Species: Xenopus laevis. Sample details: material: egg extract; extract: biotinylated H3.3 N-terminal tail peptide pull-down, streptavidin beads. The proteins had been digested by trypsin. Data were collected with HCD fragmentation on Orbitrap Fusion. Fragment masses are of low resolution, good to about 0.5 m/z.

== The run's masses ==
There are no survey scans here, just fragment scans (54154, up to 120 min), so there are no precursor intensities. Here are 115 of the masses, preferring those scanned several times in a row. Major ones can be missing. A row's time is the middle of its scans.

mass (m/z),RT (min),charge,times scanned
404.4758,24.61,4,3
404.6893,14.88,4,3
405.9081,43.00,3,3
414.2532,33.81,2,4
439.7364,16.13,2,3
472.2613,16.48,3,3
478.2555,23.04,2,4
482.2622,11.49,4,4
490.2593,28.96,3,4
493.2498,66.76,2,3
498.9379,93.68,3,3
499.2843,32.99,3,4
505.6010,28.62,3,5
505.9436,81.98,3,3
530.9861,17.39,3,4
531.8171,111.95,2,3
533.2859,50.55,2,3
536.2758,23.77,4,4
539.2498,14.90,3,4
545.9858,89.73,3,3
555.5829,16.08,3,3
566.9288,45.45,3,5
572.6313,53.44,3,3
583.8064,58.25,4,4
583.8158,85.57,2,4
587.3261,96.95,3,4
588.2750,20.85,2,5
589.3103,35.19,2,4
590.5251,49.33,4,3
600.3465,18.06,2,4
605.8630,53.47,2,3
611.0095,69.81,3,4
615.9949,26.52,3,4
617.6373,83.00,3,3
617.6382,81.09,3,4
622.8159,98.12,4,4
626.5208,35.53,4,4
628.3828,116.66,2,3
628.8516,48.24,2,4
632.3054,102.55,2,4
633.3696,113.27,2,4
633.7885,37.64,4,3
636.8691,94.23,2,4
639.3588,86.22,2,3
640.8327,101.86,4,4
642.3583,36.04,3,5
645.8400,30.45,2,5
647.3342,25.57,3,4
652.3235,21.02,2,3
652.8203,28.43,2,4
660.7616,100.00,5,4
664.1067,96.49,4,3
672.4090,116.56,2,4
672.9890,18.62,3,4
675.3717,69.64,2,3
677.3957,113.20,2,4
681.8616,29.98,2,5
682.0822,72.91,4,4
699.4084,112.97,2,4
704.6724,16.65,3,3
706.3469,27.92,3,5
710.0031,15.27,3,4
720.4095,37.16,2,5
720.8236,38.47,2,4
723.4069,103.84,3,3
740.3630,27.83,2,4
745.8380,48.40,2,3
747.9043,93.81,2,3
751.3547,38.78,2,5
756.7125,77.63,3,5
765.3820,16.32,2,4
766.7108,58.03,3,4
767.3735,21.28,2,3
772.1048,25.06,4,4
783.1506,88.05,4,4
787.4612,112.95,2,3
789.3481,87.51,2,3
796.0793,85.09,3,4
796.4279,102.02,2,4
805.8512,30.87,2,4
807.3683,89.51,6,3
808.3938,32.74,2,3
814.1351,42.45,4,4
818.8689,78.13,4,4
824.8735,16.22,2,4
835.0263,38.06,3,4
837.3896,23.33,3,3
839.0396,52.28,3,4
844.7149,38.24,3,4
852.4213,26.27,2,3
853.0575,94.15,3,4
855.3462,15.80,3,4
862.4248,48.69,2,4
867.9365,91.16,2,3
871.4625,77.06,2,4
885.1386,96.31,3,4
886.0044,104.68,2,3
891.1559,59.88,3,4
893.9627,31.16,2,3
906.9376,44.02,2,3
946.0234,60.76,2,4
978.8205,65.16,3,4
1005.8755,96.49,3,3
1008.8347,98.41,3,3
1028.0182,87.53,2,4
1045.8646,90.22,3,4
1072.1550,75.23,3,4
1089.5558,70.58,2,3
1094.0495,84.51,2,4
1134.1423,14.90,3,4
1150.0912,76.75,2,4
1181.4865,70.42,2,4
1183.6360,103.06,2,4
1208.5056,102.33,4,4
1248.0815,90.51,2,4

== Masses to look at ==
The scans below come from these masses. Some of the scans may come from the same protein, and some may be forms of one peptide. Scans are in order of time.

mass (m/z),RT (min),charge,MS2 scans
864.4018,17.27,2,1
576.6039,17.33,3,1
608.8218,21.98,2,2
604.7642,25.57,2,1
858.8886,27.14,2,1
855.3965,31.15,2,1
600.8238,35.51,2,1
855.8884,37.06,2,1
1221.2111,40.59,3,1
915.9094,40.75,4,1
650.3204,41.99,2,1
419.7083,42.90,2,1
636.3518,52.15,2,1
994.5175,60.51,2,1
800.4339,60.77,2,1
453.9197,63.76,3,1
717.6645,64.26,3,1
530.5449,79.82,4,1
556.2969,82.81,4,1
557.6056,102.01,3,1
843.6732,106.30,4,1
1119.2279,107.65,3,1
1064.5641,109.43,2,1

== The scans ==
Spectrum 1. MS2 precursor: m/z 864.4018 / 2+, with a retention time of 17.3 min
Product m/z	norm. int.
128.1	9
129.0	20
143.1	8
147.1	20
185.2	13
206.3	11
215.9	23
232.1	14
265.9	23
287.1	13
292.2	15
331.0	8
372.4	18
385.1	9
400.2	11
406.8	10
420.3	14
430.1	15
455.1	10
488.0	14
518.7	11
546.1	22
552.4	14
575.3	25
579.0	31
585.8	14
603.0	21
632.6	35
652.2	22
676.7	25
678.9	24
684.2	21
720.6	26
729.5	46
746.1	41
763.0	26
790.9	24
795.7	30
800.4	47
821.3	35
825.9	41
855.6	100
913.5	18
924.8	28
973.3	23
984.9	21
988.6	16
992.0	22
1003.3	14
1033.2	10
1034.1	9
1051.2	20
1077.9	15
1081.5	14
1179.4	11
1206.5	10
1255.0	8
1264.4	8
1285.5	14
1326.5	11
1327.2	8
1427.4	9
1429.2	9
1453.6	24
Sequences that fit:
1. QSGEFKDEEETVTTK (strong, 90%)
Source protein: Clathrin interactor 1 S homeolog (clint1.S, Q63ZU4) (or a close relative)
Peak identities: y1+ (147.1); y11+ (1326.5); y14++ (800.4); b2+ (215.9); b4-NH3+ (385.1); b10+ or y10+ (1179.4); precursor-H2O++ (855.6)

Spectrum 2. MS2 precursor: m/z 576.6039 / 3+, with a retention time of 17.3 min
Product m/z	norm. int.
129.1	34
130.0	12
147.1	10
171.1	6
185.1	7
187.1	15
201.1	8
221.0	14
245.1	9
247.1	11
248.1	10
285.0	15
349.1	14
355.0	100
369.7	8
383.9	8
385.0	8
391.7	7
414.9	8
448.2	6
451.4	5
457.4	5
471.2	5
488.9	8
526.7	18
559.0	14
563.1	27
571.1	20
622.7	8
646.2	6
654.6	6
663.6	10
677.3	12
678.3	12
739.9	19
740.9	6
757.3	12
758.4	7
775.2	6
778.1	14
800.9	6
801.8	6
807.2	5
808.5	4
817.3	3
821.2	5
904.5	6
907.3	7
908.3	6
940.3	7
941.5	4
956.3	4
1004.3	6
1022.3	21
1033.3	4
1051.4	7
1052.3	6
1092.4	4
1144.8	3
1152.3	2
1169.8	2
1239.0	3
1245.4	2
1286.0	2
Sequences that fit:
1. QSGEFKDEEETVTTK (very strong, 99%)
Source protein: Clathrin interactor 1 S homeolog (clint1.S, Q63ZU4) (or a close relative)
Peak identities: y1+ (147.1); y2+ (248.1); y3+ (349.1); y4+ (448.2); y7+ (807.2); y9+ (1051.4); y9++ (526.7); y11++ (663.6); y13++ (757.3); y14++ (800.9); b6+ (677.3); y1-H2O+ (129.1); b4-NH3+ (385.0); a3+ (245.1)

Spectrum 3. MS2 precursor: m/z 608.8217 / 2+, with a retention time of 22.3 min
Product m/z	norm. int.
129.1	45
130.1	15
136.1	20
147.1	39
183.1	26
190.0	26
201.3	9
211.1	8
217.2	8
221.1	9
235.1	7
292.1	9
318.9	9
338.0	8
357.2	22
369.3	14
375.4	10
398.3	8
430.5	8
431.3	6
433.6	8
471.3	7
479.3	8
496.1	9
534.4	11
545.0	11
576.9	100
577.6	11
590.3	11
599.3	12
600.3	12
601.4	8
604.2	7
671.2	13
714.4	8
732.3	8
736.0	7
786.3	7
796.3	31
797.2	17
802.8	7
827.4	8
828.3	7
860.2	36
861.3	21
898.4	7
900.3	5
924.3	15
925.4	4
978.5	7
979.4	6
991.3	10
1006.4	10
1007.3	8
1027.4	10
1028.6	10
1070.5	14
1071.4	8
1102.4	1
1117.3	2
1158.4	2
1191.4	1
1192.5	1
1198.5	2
Sequences that fit:
1. (+42.01)-M(+15.99)EASRVQPIK (very strong, 99%)
Source protein: Small ribosomal subunit protein eS28 (rps28.L, A0A974DZW0)
Peak identities: y1+ (147.1); y3+ (357.2); y7+ (827.4); y8+ (898.4); y9+ (1027.4); b1+ (190.0); b6+ (732.3); b7+ (860.2); b8++ (479.3); b9+ (1070.5); y1-H2O+ (129.1); b7+ M+1 (861.3); b9+ M+1 (1071.4)

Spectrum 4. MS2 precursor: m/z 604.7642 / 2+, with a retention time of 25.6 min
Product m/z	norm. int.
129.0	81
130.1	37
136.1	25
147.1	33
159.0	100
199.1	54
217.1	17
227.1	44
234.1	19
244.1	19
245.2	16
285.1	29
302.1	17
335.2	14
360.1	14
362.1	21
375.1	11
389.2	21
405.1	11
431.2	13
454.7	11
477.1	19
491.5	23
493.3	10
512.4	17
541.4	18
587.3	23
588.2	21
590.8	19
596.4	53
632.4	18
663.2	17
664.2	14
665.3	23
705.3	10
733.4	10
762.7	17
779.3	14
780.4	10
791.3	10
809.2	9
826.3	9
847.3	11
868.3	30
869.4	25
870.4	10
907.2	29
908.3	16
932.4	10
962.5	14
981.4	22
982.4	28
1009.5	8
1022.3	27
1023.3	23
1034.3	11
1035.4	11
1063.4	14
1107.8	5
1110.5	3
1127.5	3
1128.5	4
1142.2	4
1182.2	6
Sequences that fit:
1. WDEDWDKSK (very strong, 99%)
Source protein: Clathrin interactor 1 S homeolog (clint1.S, Q63ZU4)
Peak identities: y1+ (147.1); y2+ (234.1); y3+ (362.1); y4+ (477.1); y5+ (663.2); y7+ (907.2); y8+ (1022.3); b2+ (302.1); b3+ (431.2); b6+ (847.3); y1-H2O+ (129.0); a8+ (1034.3); y7+ M+1 (908.3)

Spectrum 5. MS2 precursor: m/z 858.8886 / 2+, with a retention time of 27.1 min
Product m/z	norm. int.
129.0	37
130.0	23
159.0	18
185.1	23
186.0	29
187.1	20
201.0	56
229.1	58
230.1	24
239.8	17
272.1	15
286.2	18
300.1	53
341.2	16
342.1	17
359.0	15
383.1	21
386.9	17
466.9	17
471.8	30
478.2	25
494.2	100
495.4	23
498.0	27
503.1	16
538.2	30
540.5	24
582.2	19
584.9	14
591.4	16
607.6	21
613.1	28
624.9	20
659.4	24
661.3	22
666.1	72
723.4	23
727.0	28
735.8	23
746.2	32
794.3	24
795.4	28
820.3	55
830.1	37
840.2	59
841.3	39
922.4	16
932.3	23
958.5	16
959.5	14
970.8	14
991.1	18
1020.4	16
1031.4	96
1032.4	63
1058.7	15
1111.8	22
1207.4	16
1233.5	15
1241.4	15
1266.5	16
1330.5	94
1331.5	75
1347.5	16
Sequences that fit:
1. VEGTPSDPNPNDPYSK (very strong, 99%)
Source protein: Mannose-1-phosphate guanyltransferase alpha-A (gmppa-a, Q6DKE9) (or a close relative)
Peak identities: y4+ (494.2); y7+ (820.3); y9+ (1031.4); y11+ (1233.5); y12+ (1330.5); y12++ (666.1); b2+ (229.1); b3+ (286.2); y1-H2O+ (129.0); a2+ (201.0); y9+ M+1 (1032.4); y12+ M+1 (1331.5)

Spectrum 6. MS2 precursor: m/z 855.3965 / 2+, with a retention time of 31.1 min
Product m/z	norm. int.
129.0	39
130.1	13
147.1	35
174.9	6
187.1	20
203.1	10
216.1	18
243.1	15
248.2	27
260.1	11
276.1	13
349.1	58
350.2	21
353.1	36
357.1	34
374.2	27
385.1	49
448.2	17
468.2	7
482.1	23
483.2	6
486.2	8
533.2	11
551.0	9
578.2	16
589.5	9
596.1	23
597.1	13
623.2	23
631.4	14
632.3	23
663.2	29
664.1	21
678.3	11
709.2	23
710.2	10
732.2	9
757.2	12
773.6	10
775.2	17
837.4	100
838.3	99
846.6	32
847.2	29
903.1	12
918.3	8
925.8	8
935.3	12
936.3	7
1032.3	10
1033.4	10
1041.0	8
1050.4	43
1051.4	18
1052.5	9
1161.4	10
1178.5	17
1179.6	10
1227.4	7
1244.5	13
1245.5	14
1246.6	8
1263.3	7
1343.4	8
Sequences that fit:
1. (-17.03)-QSGEFKDQEETVTTK (very strong, 99%)
Source protein: Clathrin interactor 1 S homeolog (clint1.S, Q63ZU4)
Peak identities: y1+ (147.1); y2+ (248.2); y3+ (349.1); y4+ (448.2); y6+ (678.3); y8+ (935.3); y8++ (468.2); y9+ (1050.4); y10+ (1178.5); y11++ (663.2); b4+ (385.1); b7+ (775.2); b9+ (1032.3); b10+ (1161.4); y1-H2O+ (129.0); y8-NH3+ (918.3); y9-NH3+ (1033.4); b7-H2O+ (757.2); b11-H2O+ (1244.5); b11-NH3+ (1245.5); b12-H2O+ (1343.4); a4+ (357.1); a6+ (632.3); precursor-H2O++ (846.6); y8+ M+1 (936.3); y9+ M+1 (1051.4); y10+ M+1 (1179.6); b11-NH3+ M+1 (1246.6)

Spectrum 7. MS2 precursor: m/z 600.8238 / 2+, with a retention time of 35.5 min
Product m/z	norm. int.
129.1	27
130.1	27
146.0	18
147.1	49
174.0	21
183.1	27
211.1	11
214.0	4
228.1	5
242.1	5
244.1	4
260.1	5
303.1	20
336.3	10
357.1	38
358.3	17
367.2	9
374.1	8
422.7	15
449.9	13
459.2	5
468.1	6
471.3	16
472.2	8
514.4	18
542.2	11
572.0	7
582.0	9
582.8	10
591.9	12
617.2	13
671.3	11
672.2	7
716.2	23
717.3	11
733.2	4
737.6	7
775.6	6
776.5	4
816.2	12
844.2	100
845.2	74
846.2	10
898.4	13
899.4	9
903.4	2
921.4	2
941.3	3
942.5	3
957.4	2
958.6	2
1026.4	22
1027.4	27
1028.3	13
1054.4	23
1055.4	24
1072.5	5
Relative to scan 3, this peptide measures about 16.00 Da lighter. The peaks in common include scan 3's y1+, y3+, y8+ and y9+. Shifted by that mass, divided by the ion's charge: scan 3's b1+ to 174.0, b6+ to 716.2, b7+ to 844.2, b8++ to 471.3, b9+ to 1054.4.
Sequences that fit:
1. (+42.01)-MEASRVQPIK (very strong, 99%)
Source protein: Small ribosomal subunit protein eS28 (rps28.L, A0A974DZW0)
Peak identities: y1+ (147.1); y2+ (260.1); y3+ (357.1); y8+ (898.4); y8++ (449.9); y9+ (1027.4); y9++ (514.4); b1+ (174.0); b2+ (303.1); b3+ (374.1); b5+ (617.2); b6+ (716.2); b7+ (844.2); b7++ (422.7); b8+ (941.3); b8++ (471.3); b9+ (1054.4); y1-H2O+ (129.1); y2-H2O+ (242.1); y4-NH3+ (468.1); a1+ (146.0); a9+ (1026.4); precursor-H2O++ (591.9); b6+ M+1 (717.3); y8+ M+1 (899.4); y9+ M+1 (1028.3)

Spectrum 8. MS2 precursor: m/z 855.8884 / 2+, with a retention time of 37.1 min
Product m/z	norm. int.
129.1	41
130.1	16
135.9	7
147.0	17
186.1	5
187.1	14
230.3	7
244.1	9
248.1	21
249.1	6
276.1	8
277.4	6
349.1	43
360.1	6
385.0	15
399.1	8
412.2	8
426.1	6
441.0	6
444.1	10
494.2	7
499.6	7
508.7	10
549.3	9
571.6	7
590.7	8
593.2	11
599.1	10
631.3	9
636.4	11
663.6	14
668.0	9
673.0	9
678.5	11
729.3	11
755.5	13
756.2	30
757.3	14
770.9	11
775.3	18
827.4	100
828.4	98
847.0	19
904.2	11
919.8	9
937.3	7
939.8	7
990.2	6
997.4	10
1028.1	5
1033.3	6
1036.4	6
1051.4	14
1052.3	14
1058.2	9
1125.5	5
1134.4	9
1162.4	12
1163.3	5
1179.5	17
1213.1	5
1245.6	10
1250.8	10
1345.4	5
Relative to scan 2, the neutral mass is about 17.03 Da lighter. Recurring here: that scan's y1+, y2+, y3+ and y9+.
Sequences that fit:
1. (-17.03)-QSGEFKDEEETVTTK (very strong, 99%)
Source protein: Clathrin interactor 1 S homeolog (clint1.S, Q63ZU4) (or a close relative)
Peak identities: y1+ (147.0); y2+ (248.1); y3+ (349.1); y5+ (549.3); y6+ (678.5); y9+ (1051.4); y10+ (1179.5); y10++ (590.7); b4+ (385.0); b7+ (775.3); b8+ (904.2); b9+ (1033.3); b10+ (1162.4); y1-H2O+ (129.1); b12-NH3+ (1345.4); precursor-H2O++ (847.0); b10+ M+1 (1163.3)

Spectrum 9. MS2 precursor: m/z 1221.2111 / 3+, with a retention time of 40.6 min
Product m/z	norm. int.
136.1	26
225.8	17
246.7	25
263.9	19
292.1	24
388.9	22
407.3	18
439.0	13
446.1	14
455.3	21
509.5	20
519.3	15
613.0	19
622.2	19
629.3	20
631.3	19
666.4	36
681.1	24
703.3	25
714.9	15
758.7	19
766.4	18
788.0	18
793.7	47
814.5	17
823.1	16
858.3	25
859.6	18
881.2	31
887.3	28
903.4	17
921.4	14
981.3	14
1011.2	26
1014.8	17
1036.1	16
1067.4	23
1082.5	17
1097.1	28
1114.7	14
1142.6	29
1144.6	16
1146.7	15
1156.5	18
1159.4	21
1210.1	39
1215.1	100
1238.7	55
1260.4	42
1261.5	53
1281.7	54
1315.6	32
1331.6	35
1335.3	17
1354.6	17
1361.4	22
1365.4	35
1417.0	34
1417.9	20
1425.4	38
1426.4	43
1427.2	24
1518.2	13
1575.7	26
Sequences that fit:
1. QYYENLSGGSSPNNPHNSPQSAAPSNSGDGSELAAR isolated at M+1 (weak, 40%)
2. QYYENLSGGSSPNNPHNSPQSAAPSN(+0.98)SGDGSELAAR (very weak, 5%)
Source protein: Elongation factor 1-delta (eef1d.L, A0A8J1KVI4), if the peptide is right
Peak identities (best match): y7+ (703.3); y13+ (1260.4); y14+ (1331.6); y14++ (666.4); y24+++ (793.7); y26++ (1281.7); y30++ (1425.4); b2+ (292.1); b3+ (455.3); y6-NH3+ (629.3); b10-NH3+ (1082.5); b22-H2O++ (1156.5); y18++ or y9-NH3+ (858.3); precursor-H2O+++ (1215.1); Imm-Y (136.1)

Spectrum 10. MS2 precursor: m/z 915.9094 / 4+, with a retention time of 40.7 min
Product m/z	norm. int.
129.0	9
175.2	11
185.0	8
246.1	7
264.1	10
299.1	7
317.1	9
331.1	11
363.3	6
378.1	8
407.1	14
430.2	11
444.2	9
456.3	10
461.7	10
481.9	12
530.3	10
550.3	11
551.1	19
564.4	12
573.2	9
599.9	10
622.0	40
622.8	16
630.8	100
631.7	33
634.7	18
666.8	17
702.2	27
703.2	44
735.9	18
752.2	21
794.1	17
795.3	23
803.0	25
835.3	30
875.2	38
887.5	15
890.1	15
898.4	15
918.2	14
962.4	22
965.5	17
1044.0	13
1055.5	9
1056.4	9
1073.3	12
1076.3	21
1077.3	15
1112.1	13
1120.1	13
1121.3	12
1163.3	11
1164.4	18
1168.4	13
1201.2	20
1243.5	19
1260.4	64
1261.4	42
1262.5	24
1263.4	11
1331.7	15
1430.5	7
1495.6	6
Sequences that fit:
1. QYYENLSGGSSPNNPHNSPQSAAPSNSGDGSELAAR (strong, 90%)
Source protein: Elongation factor 1-delta (eef1d.L, A0A8J1KVI4)
Peak identities: y2+ (246.1); y3+ (317.1); y4+ (430.2); y7+ (703.2); y9+ (875.2); y10+ (962.4); y11+ (1076.3); y12+ (1163.3); y13+ (1260.4); y13++ (630.8); b10++ (550.3); b23++ (1201.2); y3-H2O+ (299.1); y13-NH3+ (1243.5); b6-NH3+ (794.1); y11+ M+1 (1077.3); y13+ M+1 (1261.4)

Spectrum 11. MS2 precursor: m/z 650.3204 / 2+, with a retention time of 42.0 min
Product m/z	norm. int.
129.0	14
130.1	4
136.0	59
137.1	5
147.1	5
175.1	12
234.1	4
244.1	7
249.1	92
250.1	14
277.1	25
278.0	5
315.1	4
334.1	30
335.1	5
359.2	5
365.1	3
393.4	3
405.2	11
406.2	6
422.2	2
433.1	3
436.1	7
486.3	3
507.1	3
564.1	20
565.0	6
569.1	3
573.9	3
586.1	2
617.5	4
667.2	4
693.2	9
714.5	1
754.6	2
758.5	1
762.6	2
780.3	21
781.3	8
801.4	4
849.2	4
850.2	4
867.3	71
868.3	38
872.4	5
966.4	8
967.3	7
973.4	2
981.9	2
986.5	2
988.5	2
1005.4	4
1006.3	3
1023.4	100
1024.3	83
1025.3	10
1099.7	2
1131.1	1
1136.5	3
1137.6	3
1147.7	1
Sequences that fit:
1. YIGVSSEGAGGFR (very strong, 99%)
Source protein: Clathrin interactor 1 S homeolog (clint1.S, Q63ZU4)
Peak identities: y1+ (175.1); y4+ (436.1); y5+ (507.1); y6+ (564.1); y7+ (693.2); y8+ (780.3); y9+ (867.3); y10+ (966.4); y11+ (1023.4); y12+ (1136.5); b2+ (277.1); b3+ (334.1); b4+ (433.1); y9-NH3+ (850.2); y11-H2O+ (1005.4); a2+ (249.1); a4+ (405.2); y6+ M+1 (565.0); y8+ M+1 (781.3); y9+ M+1 (868.3); y11+ M+1 (1024.3)

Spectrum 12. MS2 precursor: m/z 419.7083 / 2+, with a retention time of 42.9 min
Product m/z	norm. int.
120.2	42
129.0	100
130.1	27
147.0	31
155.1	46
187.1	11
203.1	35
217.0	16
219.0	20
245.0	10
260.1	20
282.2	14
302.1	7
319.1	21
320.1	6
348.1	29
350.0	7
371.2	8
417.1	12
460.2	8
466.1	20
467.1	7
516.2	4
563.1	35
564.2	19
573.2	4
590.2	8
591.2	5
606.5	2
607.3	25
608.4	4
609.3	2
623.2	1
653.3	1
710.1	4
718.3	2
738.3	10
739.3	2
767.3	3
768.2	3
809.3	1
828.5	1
Sequences that fit:
1. AGFPFGDK (very strong, 99%)
Source protein: Clathrin interactor 1 S homeolog (clint1.S, Q63ZU4)
Peak identities: y1+ (147.0); y3+ (319.1); y4+ (466.1); y5+ (563.1); y5++ (282.2); y6+ (710.1); y7+ (767.3); b2+ (129.0); y2-NH3+ (245.0); y3-NH3+ (302.1); Imm-F (120.2); y4+ M+1 (467.1)

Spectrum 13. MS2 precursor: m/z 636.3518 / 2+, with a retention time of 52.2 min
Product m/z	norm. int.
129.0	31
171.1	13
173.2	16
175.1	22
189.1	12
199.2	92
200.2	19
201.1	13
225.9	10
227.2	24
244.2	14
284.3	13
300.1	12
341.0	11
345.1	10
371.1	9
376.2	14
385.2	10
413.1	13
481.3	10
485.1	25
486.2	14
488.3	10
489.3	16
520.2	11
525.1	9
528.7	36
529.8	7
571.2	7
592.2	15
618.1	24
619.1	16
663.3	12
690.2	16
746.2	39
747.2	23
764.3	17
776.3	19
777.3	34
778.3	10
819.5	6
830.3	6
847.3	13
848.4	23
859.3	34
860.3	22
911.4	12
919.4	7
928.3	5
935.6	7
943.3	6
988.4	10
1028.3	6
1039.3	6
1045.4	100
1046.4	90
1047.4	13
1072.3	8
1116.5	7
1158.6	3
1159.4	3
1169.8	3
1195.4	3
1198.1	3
Sequences that fit:
1. LIGEIQEISNR (very strong, 99%)
Source protein: Tetratricopeptide repeat protein 27 (ttc27.L, A0A1L8G7S0)
Peak identities: y1+ (175.1); y3+ (376.2); y4+ (489.3); y5+ (618.1); y6+ (746.2); y7+ (859.3); y8+ (988.4); y9+ (1045.4); y10+ (1158.6); b2+ (227.2); b3+ (284.3); b4+ (413.1); a2+ (199.2); a4+ (385.2); y6+ M+1 (747.2); y7+ M+1 (860.3)

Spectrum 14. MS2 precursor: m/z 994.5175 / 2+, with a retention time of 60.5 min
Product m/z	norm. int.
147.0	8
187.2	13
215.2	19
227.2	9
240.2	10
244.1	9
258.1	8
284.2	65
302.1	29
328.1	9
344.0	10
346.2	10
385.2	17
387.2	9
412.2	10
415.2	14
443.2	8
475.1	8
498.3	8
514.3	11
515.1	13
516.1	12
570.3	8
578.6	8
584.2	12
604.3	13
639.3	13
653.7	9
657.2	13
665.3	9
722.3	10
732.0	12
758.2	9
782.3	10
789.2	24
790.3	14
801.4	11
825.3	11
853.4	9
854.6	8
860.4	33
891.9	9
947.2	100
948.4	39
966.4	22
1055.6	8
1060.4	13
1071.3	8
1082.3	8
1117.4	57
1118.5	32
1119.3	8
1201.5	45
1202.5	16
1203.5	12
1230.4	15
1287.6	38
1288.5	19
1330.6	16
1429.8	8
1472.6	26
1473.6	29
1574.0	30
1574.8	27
Sequences that fit:
1. STLITGQGLGISAGQEEAQK (very strong, 99%)
Source protein: RNA polymerase II-associated protein 1 (XELAEV_18041091mg, A0A974C1H2)
Peak identities: y1+ (147.0); y3+ (346.2); y4+ (475.1); y5+ (604.3); y7+ (789.2); y8+ (860.4); y9+ (947.2); y10+ (1060.4); y11+ (1117.4); y12+ (1230.4); y13+ (1287.6); y15+ (1472.6); b3+ (302.1); b4+ (415.2); b8+ (758.2); y2-NH3+ (258.1); y3-H2O+ (328.1); b3-H2O+ (284.2); b5-H2O+ (498.3); b9-H2O+ (853.4); a4+ (387.2); y7+ M+1 (790.3); y9+ M+1 (948.4); y11+ M+1 (1118.5); y13+ M+1 (1288.5); y15+ M+1 (1473.6)

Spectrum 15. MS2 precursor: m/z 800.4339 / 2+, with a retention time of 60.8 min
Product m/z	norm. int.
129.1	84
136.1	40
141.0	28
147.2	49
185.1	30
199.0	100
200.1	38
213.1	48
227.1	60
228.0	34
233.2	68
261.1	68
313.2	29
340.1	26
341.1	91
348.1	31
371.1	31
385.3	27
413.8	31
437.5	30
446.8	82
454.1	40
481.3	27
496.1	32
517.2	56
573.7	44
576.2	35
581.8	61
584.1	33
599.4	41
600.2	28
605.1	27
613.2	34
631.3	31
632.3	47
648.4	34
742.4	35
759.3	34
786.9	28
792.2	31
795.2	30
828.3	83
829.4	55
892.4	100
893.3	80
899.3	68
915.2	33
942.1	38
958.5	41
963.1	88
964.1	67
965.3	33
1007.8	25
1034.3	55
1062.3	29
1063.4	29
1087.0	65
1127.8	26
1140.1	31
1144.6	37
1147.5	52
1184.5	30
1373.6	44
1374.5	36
Sequences that fit:
1. IIEGTEVVQEIQNK (strong, 90%)
Source protein: Phosphoinositide 3-kinase regulatory subunit 4 (pik3r4.L, A0A1L8FWE8)
Peak identities: y1+ (147.2); y2+ (261.1); y5+ (631.3); y6+ (759.3); y12+ (1373.6); b2+ (227.1); b7+ (742.4); y1-H2O+ (129.1); y3-H2O+ (371.1); a2+ (199.0); a4+ (385.3); y12+ M+1 (1374.5)

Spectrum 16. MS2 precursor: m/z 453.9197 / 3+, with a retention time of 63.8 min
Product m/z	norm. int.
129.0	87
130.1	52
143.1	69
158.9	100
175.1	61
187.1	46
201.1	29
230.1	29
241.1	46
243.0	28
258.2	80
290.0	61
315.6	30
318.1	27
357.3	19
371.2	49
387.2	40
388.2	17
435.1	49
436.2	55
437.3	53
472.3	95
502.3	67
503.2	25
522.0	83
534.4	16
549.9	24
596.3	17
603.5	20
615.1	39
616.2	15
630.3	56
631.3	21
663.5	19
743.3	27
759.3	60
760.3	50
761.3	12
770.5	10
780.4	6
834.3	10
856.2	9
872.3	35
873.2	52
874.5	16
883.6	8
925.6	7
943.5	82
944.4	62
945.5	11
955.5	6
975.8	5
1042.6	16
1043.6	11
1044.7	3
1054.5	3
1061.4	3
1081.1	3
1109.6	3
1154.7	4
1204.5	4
Sequences that fit:
1. MWVALEKDVLR (very strong, 99%)
Source protein: Tetratricopeptide repeat protein 27 (ttc27.L, A0A1L8G7S0)
Peak identities: y1+ (175.1); y3+ (387.2); y4+ (502.3); y5+ (630.3); y6+ (759.3); y8+ (943.5); y8++ (472.3); y9+ (1042.6); y9++ (522.0); y10++ (615.1); b2+ (318.1); y8-H2O+ (925.6); b8-H2O+ (955.5); b9-H2O+ (1054.5); a2+ (290.0); y5++ or y8+++ (315.6); Imm-W (158.9); y4+ M+1 (503.2); y5+ M+1 (631.3); y8+ M+1 (944.4); y9+ M+1 (1043.6)

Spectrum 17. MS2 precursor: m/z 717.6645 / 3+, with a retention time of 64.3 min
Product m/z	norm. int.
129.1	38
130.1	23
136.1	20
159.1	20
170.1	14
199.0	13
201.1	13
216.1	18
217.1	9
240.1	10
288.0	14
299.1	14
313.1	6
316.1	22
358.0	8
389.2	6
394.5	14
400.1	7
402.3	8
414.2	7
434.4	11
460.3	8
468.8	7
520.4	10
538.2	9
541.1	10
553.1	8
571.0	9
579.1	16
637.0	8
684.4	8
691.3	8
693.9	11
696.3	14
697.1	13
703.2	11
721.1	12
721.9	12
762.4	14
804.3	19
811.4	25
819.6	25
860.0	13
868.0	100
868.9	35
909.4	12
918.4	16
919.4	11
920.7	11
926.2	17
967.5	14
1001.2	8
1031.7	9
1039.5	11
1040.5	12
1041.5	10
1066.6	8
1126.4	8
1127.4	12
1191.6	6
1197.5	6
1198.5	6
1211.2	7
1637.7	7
Sequences that fit:
1. WETPPQNTASLDDFDRMK (very strong, 99%)
Source protein: cAMP-dependent protein kinase (Q90WN2)
Peak identities: y3+ (434.4); y5+ (696.3); y6+ (811.4); y7+ (926.2); y8+ (1039.5); y8++ (520.4); y9+ (1126.4); y10+ (1197.5); y14+ (1637.7); y14++ (819.6); y15++ (868.0); y15+++ (579.1); y16++ (918.4); b2+ (316.1); y1-H2O+ (129.1); a2+ (288.0); a3+ (389.2); y7-NH3+ or y16-H2O++ (909.4); Imm-W (159.1)

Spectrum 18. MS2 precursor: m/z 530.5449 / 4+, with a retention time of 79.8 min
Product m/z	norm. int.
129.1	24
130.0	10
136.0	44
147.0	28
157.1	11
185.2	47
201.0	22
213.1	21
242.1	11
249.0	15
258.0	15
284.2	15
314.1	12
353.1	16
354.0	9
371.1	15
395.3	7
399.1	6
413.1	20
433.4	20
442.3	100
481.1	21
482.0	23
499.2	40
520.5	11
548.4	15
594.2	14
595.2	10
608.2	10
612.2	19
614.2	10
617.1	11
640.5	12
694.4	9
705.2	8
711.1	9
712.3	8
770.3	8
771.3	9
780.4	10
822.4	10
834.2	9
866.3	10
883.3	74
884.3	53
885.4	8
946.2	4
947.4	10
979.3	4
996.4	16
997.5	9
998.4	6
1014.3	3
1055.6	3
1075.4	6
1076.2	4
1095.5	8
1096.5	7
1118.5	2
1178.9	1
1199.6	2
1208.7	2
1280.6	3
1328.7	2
Sequences that fit:
1. QIQELVEAIVLPMNHKEK (very strong, 98%)
Source protein: 26S proteasome regulatory subunit 6A-A (psmc3-a, O42587) (or a close relative)
Peak identities: y1+ (147.0); y7+ (883.3); y7++ (442.3); y8+ (996.4); y9+ (1095.5); y9++ (548.4); y10+ (1208.7); y11++ (640.5); y12++ (705.2); b2+ (242.1); b4+ (499.2); b5+ (612.2); y1-H2O+ (129.1); y2-H2O+ (258.0); y8-NH3+ (979.3); b3-NH3+ (353.1); b4-H2O+ (481.1); b5-H2O+ (594.2); b7-H2O+ (822.4); y7-NH3+ or y15-H2O++ (866.3); y7+ M+1 (884.3); y8+ M+1 (997.5); y9+ M+1 (1096.5)

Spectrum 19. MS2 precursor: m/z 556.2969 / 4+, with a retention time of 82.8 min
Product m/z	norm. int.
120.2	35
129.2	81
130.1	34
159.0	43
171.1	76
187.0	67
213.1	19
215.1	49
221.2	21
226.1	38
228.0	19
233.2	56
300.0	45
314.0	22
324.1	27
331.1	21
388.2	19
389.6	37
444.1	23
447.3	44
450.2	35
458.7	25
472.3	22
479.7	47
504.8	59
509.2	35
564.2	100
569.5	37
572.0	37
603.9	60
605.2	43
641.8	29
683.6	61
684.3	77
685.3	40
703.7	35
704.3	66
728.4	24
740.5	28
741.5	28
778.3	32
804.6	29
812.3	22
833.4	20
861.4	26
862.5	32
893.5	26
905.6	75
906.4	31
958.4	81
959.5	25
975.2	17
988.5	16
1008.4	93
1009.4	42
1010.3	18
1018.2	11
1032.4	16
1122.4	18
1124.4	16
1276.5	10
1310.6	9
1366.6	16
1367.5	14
Sequences that fit:
1. LGEISDKIGSTIDDTINKFR (very strong, 99%)
Source protein: Clathrin interactor 1 S homeolog (clint1.S, Q63ZU4)
Peak identities: y3+ (450.2); y4+ (564.2); y6+ (778.3); y6++ (389.6); y7+ (893.5); y7++ (447.3); y8+ (1008.4); y8++ (504.8); y12+ (1366.6); y12++ (684.3); y13++ (740.5); y14++ (804.6); y16++ (905.6); y16+++ (603.9); y17+++ (641.8); y19+++ (703.7); b2+ (171.1); b3+ (300.0); a5+ (472.3); Imm-F (120.2); y8+ M+1 (1009.4); y12+ M+1 (1367.5)

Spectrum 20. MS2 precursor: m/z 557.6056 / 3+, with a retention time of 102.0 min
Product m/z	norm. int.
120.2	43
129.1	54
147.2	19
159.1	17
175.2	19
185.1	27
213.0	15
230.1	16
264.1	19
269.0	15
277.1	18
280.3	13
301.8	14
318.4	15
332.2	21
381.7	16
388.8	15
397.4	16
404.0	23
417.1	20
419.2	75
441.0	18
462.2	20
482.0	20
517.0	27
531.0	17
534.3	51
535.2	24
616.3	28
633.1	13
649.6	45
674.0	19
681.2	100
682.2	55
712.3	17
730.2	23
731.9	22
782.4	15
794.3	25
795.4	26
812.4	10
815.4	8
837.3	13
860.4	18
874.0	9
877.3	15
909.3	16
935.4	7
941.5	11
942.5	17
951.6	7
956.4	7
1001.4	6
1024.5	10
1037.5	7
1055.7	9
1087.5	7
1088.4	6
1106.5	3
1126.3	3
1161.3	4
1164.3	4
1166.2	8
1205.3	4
Sequences that fit:
1. SSNDLVNFLFDSGQK (very strong, 99%)
Source protein: Clathrin interactor 1 S homeolog (clint1.S, Q63ZU4)
Peak identities: y1+ (147.2); y3+ (332.2); y4+ (419.2); y5+ (534.3); y6+ (681.2); y7+ (794.3); y8+ (941.5); b2+ (175.2); b4+ (404.0); b6+ (616.3); b7+ (730.2); b8+ (877.3); y1-H2O+ (129.1); y7-H2O++ (388.8); y9-H2O+ (1037.5); Imm-F (120.2); y5+ M+1 (535.2); y6+ M+1 (682.2)

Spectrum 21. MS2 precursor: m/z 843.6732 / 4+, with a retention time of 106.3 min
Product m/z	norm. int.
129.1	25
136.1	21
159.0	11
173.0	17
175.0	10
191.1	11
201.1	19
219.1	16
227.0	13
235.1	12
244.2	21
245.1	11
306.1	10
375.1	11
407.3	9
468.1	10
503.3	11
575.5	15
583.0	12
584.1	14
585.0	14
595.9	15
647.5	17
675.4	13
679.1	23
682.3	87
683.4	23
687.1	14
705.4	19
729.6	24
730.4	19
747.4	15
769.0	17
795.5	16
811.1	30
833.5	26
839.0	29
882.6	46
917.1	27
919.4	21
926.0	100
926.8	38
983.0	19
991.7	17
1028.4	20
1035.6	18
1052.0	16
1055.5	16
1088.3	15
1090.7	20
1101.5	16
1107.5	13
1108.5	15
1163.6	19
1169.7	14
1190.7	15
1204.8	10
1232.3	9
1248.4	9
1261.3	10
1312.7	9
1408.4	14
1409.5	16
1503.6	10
Sequences that fit:
1. AFSM(+15.99)IIDKLEEDISSSMTNSTASSKPPVTLR (very strong, 99%)
Source protein: K Homology domain-containing protein (pcbp3.L, A0A974DR24)
Peak identities: y1+ (175.0); y6+ (682.3); y10+ (1055.5); y15++ (795.5); y17++ (882.6); y18++ (926.0); y29+++ (1052.0); b2+ (219.1); b3+ (306.1); b9+ (1035.6); b11++ (647.5); b12+ (1408.4); b20++ (1108.5); b2-H2O+ (201.1); b13-H2O+ (1503.6); a2+ (191.1); y6+ M+1 (683.4)

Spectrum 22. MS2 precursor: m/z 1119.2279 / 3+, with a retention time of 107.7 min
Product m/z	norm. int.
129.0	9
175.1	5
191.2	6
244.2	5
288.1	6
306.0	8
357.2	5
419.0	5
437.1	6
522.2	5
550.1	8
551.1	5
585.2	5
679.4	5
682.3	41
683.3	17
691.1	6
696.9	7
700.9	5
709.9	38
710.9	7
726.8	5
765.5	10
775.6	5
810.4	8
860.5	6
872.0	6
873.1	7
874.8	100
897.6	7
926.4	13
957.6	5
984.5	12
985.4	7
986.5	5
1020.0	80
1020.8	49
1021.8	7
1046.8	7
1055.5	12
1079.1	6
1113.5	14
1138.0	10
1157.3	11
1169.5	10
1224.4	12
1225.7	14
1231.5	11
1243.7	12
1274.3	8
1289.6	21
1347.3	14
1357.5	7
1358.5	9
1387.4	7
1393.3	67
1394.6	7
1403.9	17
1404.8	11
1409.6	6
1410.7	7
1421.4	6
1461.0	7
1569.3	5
Compared with scan 21, the neutral mass is about 16.00 Da lighter. The peaks in common include scan 21's b3+, y1+, y6+, y10+ and y18++.
Sequences that fit:
1. AFSMIIDKLEEDISSSMTNSTASSKPPVTLR (very strong, 99%)
Source protein: K Homology domain-containing protein (pcbp3.L, A0A974DR24)
Peak identities: y1+ (175.1); y5+ (585.2); y6+ (682.3); y7+ (810.4); y8+ (897.6); y9+ (984.5); y10+ (1055.5); y12+ (1243.7); y13+ (1357.5); y13++ (679.4); y18++ (926.4); y22++ (1169.5); y24++ (1289.6); y25++ (1347.3); y26++ (1403.9); y29++ (1569.3); b3+ (306.0); b4+ (437.1); b5+ (550.1); b12++ (696.9); y26-H2O++ (1394.6); b4-H2O+ (419.0); b16-H2O++ (874.8); a2+ (191.2); a5+ (522.2); y23++ or y12-H2O+ (1225.7); precursor-H2O+++ (1113.5); y6+ M+1 (683.3); y9+ M+1 (985.4)

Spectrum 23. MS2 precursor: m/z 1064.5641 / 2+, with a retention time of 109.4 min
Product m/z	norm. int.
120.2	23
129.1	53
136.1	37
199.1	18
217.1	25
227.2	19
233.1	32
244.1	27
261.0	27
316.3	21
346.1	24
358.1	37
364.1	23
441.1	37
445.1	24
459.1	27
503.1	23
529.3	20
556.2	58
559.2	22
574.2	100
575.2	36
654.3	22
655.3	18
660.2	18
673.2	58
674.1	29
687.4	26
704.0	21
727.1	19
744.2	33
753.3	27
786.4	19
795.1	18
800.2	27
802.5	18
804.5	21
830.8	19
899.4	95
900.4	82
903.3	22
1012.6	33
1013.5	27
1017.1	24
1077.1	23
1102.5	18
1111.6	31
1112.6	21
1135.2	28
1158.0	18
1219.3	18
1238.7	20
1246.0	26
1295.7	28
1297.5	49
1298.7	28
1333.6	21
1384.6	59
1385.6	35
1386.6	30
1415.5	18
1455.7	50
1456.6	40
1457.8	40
Sequences that fit:
1. (-17.03)-QVFTDVASGEVLPDLAEKVK (very strong, 99%)
Source protein: Tetratricopeptide repeat protein 27 (ttc27.L, A0A1L8G7S0)
Peak identities: y4+ (503.1); y6+ (687.4); y7+ (802.5); y8+ (899.4); y9+ (1012.6); y10+ (1111.6); y12+ (1297.5); y13+ (1384.6); y14+ (1455.7); b3+ (358.1); b4+ (459.1); b6+ (673.2); b7+ (744.2); b4-H2O+ (441.1); b5+ or y5+ (574.2); b6+ M+1 (674.1); y9+ M+1 (1013.5); y10+ M+1 (1112.6); y12+ M+1 (1298.7); y13+ M+1 (1385.6); y14+ M+1 (1456.6)

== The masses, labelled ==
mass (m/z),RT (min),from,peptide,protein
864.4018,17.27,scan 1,QSGEFKDEEETVTTK,clint1.S (or a close relative)
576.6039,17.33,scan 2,QSGEFKDEEETVTTK,clint1.S (or a close relative)
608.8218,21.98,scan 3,(+42.01)-M(+15.99)EASRVQPIK,rps28.L
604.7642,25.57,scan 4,WDEDWDKSK,clint1.S
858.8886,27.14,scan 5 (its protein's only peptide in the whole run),VEGTPSDPNPNDPYSK,gmppa-a (or a close relative) (rests on one peptide)
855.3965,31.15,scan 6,(-17.03)-QSGEFKDQEETVTTK,clint1.S
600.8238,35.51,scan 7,(+42.01)-MEASRVQPIK,rps28.L
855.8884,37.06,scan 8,(-17.03)-QSGEFKDEEETVTTK,clint1.S (or a close relative)
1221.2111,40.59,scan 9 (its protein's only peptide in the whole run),QYYENLSGGSSPNNPHNSPQSAAPSNSGDGSELAAR isolated at M+1 (only a guess),"eef1d.L, if the peptide is right (rests on one peptide)"
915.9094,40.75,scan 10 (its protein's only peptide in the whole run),QYYENLSGGSSPNNPHNSPQSAAPSNSGDGSELAAR,eef1d.L (rests on one peptide)
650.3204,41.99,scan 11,YIGVSSEGAGGFR,clint1.S
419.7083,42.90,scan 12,AGFPFGDK,clint1.S
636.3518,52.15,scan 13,LIGEIQEISNR,ttc27.L
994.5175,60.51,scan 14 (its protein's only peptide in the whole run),STLITGQGLGISAGQEEAQK,RNA polymerase II-associated protein 1 (A0A974C1H2) (rests on one peptide)
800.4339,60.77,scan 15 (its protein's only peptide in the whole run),IIEGTEVVQEIQNK,pik3r4.L (rests on one peptide)
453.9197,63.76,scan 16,MWVALEKDVLR,ttc27.L
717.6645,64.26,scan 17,WETPPQNTASLDDFDRMK,cAMP-dependent protein kinase (Q90WN2)
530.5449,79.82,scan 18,QIQELVEAIVLPMNHKEK,psmc3-a (or a close relative)
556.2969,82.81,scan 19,LGEISDKIGSTIDDTINKFR,clint1.S
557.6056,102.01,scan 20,SSNDLVNFLFDSGQK,clint1.S
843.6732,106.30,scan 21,AFSM(+15.99)IIDKLEEDISSSMTNSTASSKPPVTLR,pcbp3.L
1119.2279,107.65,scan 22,AFSMIIDKLEEDISSSMTNSTASSKPPVTLR,pcbp3.L
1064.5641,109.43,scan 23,(-17.03)-QVFTDVASGEVLPDLAEKVK,ttc27.L

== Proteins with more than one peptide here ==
- Scans 1, 2, 4, 6, 8, 11, 12, 19 and 20: 7 peptides of Clathrin interactor 1 S homeolog (clint1.S, Q63ZU4). These scans cover residues 159-171, 184-220, 245-259 and 320-334 of its 624 residues. 1 of the peptides could also come from a close relative.
- Scans 13, 16 and 23: 3 peptides of Tetratricopeptide repeat protein 27 (ttc27.L, A0A1L8G7S0). These scans cover residues 1-11, 801-820 and 825-835 of its 840 residues.